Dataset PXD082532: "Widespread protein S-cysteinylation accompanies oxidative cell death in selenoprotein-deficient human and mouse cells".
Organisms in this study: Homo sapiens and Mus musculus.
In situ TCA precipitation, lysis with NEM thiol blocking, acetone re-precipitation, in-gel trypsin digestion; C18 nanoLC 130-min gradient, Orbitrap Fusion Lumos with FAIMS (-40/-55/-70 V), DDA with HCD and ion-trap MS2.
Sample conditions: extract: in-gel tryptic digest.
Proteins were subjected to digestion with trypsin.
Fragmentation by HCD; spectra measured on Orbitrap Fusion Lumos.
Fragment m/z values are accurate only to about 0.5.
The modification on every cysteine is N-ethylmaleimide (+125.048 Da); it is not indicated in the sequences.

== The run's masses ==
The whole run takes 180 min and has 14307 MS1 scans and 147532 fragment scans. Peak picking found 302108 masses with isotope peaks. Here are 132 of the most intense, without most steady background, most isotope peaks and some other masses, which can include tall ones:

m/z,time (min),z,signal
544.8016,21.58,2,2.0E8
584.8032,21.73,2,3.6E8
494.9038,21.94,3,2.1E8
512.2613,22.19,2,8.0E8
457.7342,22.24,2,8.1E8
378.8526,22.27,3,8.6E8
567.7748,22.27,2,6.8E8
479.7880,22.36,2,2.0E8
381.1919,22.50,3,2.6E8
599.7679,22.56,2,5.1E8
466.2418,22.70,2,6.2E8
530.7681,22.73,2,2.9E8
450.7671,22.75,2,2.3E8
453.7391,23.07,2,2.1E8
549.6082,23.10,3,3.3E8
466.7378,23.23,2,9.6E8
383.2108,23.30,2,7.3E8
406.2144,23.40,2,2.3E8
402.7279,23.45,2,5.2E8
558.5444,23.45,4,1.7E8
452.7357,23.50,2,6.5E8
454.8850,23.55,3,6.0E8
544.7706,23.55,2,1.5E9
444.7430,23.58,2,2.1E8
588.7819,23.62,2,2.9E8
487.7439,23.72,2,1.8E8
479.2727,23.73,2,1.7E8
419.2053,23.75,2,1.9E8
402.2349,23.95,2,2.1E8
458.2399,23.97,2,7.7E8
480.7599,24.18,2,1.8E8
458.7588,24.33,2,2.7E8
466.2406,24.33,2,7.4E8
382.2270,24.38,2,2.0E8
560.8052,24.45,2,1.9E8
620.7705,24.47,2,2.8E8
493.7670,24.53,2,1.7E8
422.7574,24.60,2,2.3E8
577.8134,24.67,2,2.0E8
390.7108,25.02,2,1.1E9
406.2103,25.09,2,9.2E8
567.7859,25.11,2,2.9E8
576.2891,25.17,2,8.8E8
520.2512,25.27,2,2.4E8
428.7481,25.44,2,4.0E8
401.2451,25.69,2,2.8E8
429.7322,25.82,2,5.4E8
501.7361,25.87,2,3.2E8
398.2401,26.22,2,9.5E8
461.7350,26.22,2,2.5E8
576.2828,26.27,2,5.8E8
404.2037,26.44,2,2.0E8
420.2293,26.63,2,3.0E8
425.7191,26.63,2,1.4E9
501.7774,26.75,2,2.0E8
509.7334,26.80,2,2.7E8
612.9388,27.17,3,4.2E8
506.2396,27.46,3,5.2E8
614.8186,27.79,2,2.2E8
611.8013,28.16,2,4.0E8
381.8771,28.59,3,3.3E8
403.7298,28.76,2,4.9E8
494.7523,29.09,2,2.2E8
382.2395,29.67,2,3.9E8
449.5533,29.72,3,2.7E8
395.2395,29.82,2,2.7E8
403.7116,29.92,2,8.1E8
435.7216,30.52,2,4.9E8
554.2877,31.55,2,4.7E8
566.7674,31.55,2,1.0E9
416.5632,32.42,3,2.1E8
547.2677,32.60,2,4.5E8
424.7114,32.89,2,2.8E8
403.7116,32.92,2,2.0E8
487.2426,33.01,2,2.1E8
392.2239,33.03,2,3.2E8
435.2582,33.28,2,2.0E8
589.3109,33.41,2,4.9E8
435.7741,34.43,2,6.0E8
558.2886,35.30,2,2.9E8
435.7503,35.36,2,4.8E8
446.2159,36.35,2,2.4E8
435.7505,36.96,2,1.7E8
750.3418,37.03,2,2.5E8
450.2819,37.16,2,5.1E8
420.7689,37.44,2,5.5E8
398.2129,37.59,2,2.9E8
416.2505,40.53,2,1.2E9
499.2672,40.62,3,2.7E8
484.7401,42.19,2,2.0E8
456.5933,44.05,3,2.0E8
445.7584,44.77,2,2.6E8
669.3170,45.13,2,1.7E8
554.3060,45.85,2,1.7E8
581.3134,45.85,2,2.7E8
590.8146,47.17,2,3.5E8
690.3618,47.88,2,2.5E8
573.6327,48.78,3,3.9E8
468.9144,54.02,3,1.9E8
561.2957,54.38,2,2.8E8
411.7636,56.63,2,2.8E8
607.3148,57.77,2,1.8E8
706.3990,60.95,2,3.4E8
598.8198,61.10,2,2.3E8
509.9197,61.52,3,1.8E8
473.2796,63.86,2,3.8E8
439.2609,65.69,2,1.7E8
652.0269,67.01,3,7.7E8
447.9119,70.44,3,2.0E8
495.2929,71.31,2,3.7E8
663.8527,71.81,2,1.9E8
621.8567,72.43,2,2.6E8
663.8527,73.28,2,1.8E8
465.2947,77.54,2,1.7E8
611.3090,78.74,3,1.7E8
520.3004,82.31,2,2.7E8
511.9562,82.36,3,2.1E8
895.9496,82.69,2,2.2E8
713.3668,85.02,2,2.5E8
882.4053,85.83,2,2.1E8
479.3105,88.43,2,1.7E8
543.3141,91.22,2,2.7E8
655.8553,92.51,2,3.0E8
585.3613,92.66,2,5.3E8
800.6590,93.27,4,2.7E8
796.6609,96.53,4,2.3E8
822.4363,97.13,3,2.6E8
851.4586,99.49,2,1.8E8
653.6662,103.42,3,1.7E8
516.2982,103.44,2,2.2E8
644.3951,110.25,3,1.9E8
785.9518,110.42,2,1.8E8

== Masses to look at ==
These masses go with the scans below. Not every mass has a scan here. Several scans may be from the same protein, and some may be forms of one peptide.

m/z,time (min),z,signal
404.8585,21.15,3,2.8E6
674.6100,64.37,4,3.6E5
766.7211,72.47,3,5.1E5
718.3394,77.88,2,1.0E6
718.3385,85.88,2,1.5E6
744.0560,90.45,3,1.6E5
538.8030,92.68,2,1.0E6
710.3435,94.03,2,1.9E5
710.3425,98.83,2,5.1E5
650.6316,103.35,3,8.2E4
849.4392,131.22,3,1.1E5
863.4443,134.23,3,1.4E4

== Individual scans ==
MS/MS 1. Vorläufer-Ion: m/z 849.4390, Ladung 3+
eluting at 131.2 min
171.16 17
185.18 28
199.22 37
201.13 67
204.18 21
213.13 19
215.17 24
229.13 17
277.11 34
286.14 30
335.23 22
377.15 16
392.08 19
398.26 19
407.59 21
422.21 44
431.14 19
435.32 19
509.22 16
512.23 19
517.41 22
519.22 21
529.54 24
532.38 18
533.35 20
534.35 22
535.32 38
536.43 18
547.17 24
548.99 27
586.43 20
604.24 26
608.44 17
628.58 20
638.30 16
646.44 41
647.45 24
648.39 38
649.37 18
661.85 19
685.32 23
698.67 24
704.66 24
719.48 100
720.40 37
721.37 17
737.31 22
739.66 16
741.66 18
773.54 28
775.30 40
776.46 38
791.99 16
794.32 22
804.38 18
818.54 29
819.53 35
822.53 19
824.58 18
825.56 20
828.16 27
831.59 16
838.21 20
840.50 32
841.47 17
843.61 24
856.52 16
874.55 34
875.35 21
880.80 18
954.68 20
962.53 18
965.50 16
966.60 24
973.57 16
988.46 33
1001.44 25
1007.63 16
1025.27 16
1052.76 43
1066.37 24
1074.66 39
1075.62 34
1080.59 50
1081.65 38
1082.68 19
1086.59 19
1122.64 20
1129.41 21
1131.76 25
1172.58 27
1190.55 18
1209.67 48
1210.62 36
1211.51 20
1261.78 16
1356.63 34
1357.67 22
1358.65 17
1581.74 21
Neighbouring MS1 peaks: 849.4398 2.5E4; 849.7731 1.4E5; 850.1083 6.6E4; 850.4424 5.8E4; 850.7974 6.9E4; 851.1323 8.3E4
First choice: DKGFVVEVNTTFEDFVAIISSTK
Match probability: 99%
Assigned peaks:
335.23 → y(3)
422.21 → y(4)
535.32 → y(5)
536.43 → y(5) isotope
646.44 → b(6)
648.39 → y(6)
649.37 → y(6) isotope
719.48 → y(7)
720.40 → y(7) isotope
775.30 → b(7)
818.54 → y(8)
843.61 → precursor-H2O+++
874.55 → b(8)
965.50 → y(9)
988.46 → b(9)
1080.59 → y(10)
1081.65 → y(10) isotope
1172.58 → b(11)-H2O
1190.55 → b(11)
1209.67 → y(11)
1210.62 → y(11) isotope
1356.63 → y(12)
1357.67 → y(12) isotope
1581.74 → b(14)

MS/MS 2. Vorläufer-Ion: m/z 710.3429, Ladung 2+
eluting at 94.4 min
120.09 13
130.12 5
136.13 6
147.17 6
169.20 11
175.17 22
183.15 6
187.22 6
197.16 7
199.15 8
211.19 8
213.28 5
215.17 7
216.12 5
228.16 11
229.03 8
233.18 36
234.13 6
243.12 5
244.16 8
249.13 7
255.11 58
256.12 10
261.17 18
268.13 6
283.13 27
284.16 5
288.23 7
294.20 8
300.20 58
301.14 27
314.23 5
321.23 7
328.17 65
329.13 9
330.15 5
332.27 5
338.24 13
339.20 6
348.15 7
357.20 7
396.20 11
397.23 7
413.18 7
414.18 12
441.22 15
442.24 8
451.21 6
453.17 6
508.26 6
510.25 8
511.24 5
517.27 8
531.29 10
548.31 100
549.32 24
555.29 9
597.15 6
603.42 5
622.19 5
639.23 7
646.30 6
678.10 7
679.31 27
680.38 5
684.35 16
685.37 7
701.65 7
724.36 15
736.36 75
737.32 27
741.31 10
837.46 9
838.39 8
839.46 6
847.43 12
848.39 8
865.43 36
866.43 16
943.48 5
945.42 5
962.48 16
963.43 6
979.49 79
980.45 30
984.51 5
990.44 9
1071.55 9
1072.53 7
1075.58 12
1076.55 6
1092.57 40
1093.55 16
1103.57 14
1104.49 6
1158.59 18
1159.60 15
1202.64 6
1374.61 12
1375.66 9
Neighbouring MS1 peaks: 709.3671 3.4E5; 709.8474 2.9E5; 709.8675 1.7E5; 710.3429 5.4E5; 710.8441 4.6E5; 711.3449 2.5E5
First choice: CVLNEGMPIYR
Match probability: 99%
Assigned peaks:
136.13 → imm(Y)
175.17 → y(1)
300.20 → a(2)
321.23 → y(2)-NH3
328.17 → b(2)
338.24 → y(2)
413.18 → a(3)
441.22 → b(3)
451.21 → y(3)
531.29 → y(4)-NH3
548.31 → y(4)
549.32 → y(4) isotope
555.29 → b(4)
679.31 → y(5)
680.38 → y(5) isotope
684.35 → b(5)
685.37 → b(5) isotope
724.36 → b(6)-NH3
736.36 → y(6)
737.32 → y(6) isotope
741.31 → b(6)
847.43 → y(7)-H2O
865.43 → y(7)
866.43 → y(7) isotope
962.48 → y(8)-NH3
963.43 → y(8)-NH3 isotope
979.49 → y(8)
980.45 → y(8) isotope
1075.58 → y(9)-NH3
1076.55 → y(9)-NH3 isotope
1092.57 → y(9)
1093.55 → y(9) isotope

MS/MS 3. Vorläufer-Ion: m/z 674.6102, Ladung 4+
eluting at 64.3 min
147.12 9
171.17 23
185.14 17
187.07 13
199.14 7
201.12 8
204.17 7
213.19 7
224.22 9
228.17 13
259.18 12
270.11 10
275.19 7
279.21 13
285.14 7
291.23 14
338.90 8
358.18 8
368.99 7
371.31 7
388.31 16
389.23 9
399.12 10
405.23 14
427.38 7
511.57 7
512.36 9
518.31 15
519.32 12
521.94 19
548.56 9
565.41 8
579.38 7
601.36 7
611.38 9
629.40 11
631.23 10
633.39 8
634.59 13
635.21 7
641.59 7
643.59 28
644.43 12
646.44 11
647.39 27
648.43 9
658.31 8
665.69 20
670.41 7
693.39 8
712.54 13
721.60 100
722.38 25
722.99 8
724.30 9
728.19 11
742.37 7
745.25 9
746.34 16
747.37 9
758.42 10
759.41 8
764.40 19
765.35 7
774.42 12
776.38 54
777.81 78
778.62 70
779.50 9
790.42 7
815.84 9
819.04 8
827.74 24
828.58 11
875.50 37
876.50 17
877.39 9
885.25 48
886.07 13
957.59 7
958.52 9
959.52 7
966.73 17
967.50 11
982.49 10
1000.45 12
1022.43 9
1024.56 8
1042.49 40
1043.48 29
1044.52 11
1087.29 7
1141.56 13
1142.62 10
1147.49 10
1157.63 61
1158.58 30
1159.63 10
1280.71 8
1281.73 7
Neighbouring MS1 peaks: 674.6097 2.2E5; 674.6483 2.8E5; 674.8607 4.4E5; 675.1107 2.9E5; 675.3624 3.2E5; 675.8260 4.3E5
First choice: (ac)-VKETTYYDVLGVKPNATQEELKK
Match probability: 99%
Assigned peaks:
147.12 → y(1)
259.18 → y(4)++
270.11 → b(2)
275.19 → y(2)
388.31 → y(3)
521.94 → b(8)++
579.38 → y(10)++
601.36 → b(5)
629.40 → y(5)-NH3
643.59 → y(11)++
646.44 → y(5)
647.39 → b(11)-H2O++
721.60 → y(13)++
746.34 → b(6)-H2O
764.40 → b(6)
765.35 → b(6) isotope
774.42 → y(6)
777.81 → y(14)++
827.74 → y(15)++
875.50 → y(7)
876.50 → y(7) isotope
885.25 → y(16)++
957.59 → y(17)-H2O++
966.73 → y(17)++
1024.56 → b(8)-H2O
1042.49 → b(8)
1043.48 → b(8) isotope
1141.56 → b(9)
1142.62 → b(9) isotope
1157.63 → y(10)
1158.58 → y(10) isotope

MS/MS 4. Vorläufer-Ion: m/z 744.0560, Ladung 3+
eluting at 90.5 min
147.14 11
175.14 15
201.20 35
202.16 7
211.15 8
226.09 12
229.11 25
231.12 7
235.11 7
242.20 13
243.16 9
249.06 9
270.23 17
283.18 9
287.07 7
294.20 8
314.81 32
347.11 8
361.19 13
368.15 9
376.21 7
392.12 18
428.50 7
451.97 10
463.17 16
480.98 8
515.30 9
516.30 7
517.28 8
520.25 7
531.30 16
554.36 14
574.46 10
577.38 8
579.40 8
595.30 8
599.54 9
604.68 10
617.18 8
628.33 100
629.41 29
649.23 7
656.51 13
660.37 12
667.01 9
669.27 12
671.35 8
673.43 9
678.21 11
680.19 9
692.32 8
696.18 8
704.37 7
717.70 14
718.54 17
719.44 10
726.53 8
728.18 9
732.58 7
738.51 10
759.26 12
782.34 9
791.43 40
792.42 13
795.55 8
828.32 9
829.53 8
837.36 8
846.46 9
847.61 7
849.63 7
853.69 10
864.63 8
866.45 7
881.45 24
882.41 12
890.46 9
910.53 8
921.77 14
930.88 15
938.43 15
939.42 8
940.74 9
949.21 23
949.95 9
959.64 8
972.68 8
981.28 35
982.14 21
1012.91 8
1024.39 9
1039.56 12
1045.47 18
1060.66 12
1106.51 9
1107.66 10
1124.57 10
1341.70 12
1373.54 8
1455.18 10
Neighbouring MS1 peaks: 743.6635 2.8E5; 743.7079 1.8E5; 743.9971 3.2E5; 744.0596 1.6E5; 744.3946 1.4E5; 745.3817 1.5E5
First choice: (ac)-VQTERPQPQTLQLDFLM(ox)K
Match probability: 90%
Assigned peaks:
147.14 → y(1)
242.20 → a(2)
270.23 → b(2)
294.20 → y(2)
554.36 → y(4)
595.30 → b(10)-H2O++
604.68 → b(10)++
628.33 → a(5)
656.51 → b(5)
669.27 → y(5)
782.34 → y(6)
864.63 → b(7)-NH3
881.45 → b(7)
882.41 → b(7) isotope
910.53 → y(7)
930.88 → y(15)++
981.28 → y(16)++
1045.47 → y(17)++
1106.51 → b(9)
1124.57 → y(9)

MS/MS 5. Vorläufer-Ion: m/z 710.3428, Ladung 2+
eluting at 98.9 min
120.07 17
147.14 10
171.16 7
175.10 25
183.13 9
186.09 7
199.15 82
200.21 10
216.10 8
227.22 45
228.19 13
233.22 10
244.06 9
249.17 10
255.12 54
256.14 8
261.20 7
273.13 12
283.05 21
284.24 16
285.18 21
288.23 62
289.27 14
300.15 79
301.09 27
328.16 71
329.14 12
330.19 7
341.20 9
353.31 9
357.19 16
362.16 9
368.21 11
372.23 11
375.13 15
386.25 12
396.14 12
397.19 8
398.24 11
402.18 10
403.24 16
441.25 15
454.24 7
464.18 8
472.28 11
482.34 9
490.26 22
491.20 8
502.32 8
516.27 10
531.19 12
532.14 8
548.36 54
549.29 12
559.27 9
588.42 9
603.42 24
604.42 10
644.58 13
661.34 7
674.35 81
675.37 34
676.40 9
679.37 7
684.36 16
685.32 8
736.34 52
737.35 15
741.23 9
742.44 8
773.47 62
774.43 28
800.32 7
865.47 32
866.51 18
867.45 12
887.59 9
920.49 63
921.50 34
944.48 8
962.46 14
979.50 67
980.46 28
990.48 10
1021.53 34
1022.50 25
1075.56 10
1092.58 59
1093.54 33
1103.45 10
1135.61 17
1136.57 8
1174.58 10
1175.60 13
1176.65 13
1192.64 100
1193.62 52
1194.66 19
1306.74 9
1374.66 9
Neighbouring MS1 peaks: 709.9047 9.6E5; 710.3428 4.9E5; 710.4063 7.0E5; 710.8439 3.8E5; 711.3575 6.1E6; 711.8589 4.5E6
The same precursor as scan 2, but 4 min later. Recurring here: scan 2's b(6), y(1), y(4), y(5), y(6), y(7), y(8) and y(9).
First choice: CVLNEGMPIYR
Match probability: 99%
Assigned peaks:
175.10 → y(1)
300.15 → a(2)
328.16 → b(2)
441.25 → b(3)
490.26 → y(8)++
548.36 → y(4)
549.29 → y(4) isotope
661.34 → y(5)-H2O
679.37 → y(5)
684.36 → b(5)
685.32 → b(5) isotope
736.34 → y(6)
737.35 → y(6) isotope
741.23 → b(6)
865.47 → y(7)
866.51 → y(7) isotope
962.46 → y(8)-NH3
979.50 → y(8)
980.46 → y(8) isotope
1075.56 → y(9)-NH3
1092.58 → y(9)
1093.54 → y(9) isotope
1174.58 → y(10)-NH3

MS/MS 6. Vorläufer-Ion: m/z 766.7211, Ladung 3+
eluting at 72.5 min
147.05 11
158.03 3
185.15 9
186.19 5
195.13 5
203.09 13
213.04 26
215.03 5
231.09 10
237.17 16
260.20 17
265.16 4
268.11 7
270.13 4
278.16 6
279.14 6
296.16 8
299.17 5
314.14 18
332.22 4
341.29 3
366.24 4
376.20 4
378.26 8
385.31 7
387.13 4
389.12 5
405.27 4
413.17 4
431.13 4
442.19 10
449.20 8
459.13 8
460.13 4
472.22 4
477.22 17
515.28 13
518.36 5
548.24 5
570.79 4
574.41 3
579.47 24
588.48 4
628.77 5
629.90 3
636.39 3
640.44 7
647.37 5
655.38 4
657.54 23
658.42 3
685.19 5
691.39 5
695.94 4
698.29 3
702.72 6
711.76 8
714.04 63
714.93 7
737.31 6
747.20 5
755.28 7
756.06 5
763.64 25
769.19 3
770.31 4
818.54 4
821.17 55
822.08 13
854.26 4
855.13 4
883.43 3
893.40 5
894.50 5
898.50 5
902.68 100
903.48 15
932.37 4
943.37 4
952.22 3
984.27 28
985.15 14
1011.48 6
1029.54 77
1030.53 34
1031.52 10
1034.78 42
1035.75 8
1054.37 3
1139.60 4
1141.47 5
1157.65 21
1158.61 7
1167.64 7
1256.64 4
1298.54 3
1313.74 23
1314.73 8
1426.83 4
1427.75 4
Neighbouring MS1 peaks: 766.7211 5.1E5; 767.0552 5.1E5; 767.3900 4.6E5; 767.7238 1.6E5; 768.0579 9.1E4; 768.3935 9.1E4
Against scan 3, the neutral mass is about 397.27 Da lighter. Shared peaks include scan 3's y(1). Shifted by that mass, divided by the ion's charge: scan 3's y(14)++ to 579.47 (y(10)++ here), y(15)++ to 628.77 (y(11)++ here).
First choice: ETTYYDVLGVKPNATQEELK
Match probability: 99%
Assigned peaks:
147.05 → y(1)
195.13 → y(3)++
203.09 → a(2)
213.04 → b(2)-H2O
231.09 → b(2)
260.20 → y(2)
314.14 → b(3)-H2O
332.22 → b(3)
477.22 → b(4)-H2O
515.28 → y(9)++
518.36 → y(4)
579.47 → y(10)++
628.77 → y(11)++
657.54 → y(12)++
714.04 → y(13)++
755.28 → b(6)-H2O
763.64 → y(14)++
821.17 → y(15)++
902.68 → y(16)++
984.27 → y(17)++
1029.54 → y(9)
1030.53 → y(9) isotope
1034.78 → y(18)++
1139.60 → y(10)-H2O
1141.47 → b(10)
1157.65 → y(10)
1158.61 → y(10) isotope
1256.64 → y(11)
1313.74 → y(12)
1314.73 → y(12) isotope
1426.83 → y(13)

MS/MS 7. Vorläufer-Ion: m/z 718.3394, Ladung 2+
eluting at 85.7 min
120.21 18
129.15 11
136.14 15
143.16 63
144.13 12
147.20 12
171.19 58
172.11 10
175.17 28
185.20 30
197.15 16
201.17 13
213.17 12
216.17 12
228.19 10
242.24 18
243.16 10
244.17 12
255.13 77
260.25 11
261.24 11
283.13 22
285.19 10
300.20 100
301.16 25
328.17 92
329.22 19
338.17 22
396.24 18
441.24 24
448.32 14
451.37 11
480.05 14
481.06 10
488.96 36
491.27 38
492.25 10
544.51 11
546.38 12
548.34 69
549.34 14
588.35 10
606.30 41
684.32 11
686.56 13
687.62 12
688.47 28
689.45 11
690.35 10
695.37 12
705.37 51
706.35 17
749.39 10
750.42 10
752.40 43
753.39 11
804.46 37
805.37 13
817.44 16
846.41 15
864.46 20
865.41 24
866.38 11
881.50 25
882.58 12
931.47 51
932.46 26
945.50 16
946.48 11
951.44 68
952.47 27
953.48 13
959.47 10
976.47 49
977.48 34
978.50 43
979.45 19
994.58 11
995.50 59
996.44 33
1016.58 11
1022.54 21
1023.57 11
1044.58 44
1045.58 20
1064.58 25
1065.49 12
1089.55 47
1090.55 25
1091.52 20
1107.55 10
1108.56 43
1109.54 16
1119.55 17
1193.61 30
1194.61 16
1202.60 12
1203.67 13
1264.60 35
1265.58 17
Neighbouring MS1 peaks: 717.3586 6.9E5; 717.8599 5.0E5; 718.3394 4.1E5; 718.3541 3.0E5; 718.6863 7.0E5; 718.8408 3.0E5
Against scan 2, this peptide measures about 15.99 Da heavier. Recurring here: scan 2's b(2), b(3), b(5), y(1), y(2), y(3) and y(4). Moved by the same mass: that scan's y(5) to 695.37, y(6) to 752.40, y(7) to 881.50, y(8) to 995.50, y(9) to 1108.56.
First choice: CVLNEGM(ox)PIYR
Match probability: 99%
Assigned peaks:
136.14 → imm(Y)
175.17 → y(1)
201.17 → a(1)
300.20 → a(2)
328.17 → b(2)
338.17 → y(2)
441.24 → b(3)
451.37 → y(3)
548.34 → y(4)
549.34 → y(4) isotope
684.32 → b(5)
695.37 → y(5)
752.40 → y(6)
753.39 → y(6) isotope
881.50 → y(7)
882.58 → y(7) isotope
995.50 → y(8)
996.44 → y(8) isotope
1108.56 → y(9)
1109.54 → y(9) isotope

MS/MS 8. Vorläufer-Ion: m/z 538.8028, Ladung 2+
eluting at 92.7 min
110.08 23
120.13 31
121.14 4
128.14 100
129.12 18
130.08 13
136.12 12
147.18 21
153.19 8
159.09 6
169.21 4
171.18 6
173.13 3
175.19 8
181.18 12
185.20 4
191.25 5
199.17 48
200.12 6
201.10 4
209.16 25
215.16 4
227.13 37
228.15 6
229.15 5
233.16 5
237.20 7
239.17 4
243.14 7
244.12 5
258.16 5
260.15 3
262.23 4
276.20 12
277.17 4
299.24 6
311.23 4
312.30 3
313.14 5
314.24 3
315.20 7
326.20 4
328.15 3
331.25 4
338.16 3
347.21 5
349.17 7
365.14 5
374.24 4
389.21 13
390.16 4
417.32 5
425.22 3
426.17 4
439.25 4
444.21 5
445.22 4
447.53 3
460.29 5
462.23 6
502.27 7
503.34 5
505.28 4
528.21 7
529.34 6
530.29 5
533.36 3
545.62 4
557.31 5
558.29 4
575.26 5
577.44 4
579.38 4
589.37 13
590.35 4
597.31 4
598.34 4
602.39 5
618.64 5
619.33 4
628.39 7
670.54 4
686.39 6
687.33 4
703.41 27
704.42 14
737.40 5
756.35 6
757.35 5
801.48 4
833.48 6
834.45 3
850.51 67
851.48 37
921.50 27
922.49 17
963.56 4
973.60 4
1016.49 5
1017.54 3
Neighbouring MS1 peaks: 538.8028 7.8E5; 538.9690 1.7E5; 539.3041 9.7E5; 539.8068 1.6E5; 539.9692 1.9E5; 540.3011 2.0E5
First choice: (ac)-LAFNSLLEK
Match probability: 75%
Assigned peaks:
120.13 → imm(F)
128.14 → a(1)
147.18 → y(1)
199.17 → a(2)
209.16 → b(2)-H2O
227.13 → b(2)
258.16 → y(2)-H2O
276.20 → y(2)
374.24 → b(3)
389.21 → y(3)
390.16 → y(3) isotope
502.27 → y(4)
557.31 → b(5)-H2O
575.26 → b(5)
589.37 → y(5)
590.35 → y(5) isotope
686.39 → y(6)-NH3
703.41 → y(6)
704.42 → y(6) isotope
801.48 → b(7)
833.48 → y(7)-NH3
834.45 → y(7)-NH3 isotope
850.51 → y(7)
851.48 → y(7) isotope
921.50 → y(8)
922.49 → y(8) isotope

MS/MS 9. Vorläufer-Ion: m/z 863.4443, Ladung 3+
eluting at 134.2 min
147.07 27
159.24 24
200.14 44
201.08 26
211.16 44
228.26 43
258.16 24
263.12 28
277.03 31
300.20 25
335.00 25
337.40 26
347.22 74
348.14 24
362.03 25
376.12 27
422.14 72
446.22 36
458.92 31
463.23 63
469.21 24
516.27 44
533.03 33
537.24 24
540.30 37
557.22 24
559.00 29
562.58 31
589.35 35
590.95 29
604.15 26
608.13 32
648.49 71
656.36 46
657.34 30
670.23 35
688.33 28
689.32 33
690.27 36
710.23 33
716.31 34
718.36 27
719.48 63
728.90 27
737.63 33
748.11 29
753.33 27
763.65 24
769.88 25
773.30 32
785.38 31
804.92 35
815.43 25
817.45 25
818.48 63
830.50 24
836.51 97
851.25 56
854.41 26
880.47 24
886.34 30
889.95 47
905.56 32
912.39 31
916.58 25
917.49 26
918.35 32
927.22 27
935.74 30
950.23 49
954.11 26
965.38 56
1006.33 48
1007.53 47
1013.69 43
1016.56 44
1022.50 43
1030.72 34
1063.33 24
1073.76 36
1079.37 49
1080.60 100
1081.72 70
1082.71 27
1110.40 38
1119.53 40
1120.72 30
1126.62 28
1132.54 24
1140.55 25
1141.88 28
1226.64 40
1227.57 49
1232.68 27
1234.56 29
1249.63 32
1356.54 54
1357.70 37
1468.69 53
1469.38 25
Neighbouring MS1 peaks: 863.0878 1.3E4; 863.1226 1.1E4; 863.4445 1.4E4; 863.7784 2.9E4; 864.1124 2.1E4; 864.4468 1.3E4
First choice: none found

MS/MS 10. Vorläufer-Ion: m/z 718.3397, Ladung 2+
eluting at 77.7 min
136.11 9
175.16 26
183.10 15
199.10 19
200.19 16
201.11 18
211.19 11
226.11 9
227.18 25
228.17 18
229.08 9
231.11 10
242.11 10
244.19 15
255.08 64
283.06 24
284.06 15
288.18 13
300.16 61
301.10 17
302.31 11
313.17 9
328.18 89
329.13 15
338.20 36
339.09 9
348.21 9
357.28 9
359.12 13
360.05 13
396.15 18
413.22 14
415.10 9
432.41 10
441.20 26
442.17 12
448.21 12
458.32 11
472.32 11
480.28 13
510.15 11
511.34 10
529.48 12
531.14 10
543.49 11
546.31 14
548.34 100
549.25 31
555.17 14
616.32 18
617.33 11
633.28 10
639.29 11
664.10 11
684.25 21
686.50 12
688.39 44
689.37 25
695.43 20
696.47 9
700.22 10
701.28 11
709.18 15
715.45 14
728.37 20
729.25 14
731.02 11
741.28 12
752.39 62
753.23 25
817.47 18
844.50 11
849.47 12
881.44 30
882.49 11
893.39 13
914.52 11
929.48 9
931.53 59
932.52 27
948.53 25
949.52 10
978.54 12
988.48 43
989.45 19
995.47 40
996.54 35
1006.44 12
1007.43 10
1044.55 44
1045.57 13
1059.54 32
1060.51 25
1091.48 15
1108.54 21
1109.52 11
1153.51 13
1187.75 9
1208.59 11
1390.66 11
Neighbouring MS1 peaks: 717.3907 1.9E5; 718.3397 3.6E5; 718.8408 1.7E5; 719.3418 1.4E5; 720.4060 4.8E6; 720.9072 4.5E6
The same precursor as scan 7, but 8 min earlier. The peaks in common include that scan's y(1), y(2), y(4), y(5), y(6), y(7), y(8) and y(9).
First choice: CVLNEGM(ox)PIYR
Match probability: 99%
Assigned peaks:
136.11 → imm(Y)
175.16 → y(1)
201.11 → a(1)
300.16 → a(2)
328.18 → b(2)
338.20 → y(2)
348.21 → y(5)++
413.22 → a(3)
441.20 → b(3)
548.34 → y(4)
549.25 → y(4) isotope
555.17 → b(4) or y(9)++
684.25 → b(5)
695.43 → y(5)
696.47 → y(5) isotope
741.28 → b(6)
752.39 → y(6)
753.23 → y(6) isotope
881.44 → y(7)
882.49 → y(7) isotope
995.47 → y(8)
1108.54 → y(9)
1109.52 → y(9) isotope

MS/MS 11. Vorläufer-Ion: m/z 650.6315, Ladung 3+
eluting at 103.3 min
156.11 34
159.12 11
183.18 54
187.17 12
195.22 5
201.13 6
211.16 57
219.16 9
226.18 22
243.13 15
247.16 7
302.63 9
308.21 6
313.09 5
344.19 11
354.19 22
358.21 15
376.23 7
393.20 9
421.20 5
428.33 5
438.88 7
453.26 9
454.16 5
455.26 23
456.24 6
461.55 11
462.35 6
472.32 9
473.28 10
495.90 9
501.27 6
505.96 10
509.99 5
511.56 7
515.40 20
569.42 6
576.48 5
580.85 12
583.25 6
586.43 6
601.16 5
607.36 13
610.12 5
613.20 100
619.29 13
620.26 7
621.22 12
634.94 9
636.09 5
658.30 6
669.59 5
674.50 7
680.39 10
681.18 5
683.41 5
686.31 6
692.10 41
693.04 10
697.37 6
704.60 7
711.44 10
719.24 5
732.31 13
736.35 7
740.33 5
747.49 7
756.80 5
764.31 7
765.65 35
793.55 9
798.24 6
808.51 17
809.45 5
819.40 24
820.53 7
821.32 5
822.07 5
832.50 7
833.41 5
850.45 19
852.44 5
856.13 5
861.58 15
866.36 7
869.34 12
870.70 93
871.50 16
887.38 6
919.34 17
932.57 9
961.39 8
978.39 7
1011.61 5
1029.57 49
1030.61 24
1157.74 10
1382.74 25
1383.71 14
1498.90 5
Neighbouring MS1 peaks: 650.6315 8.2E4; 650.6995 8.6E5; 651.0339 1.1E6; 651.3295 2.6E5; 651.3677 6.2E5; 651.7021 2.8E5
First choice: unknown

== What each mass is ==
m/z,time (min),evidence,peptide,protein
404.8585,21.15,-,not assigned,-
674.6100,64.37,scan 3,(ac)-VKETTYYDVLGVKPNATQEELKK,DNAJA1
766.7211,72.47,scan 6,ETTYYDVLGVKPNATQEELK,DNAJA1
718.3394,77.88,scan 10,CVLNEGM(ox)PIYR,DNAJA1
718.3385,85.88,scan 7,CVLNEGM(ox)PIYR,DNAJA1
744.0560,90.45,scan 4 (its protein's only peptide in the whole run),(ac)-VQTERPQPQTLQLDFLM(ox)K,DCTN6 (rests on one peptide)
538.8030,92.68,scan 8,(ac)-LAFNSLLEK (uncertain),"PRPF40A, if the peptide is right"
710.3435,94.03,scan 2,CVLNEGMPIYR,DNAJA1
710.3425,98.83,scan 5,CVLNEGMPIYR,DNAJA1
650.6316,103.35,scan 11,not assigned,-
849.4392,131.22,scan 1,DKGFVVEVNTTFEDFVAIISSTK,PRPF40A
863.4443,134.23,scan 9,not assigned,-

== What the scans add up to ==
- Scans 2, 3, 5, 6, 7 and 10: 3 peptides of DnaJ homolog subfamily A member 1 (DNAJA1, P31689, Homo sapiens). These scans cover residues 2-24 and 302-312 of its 397 residues.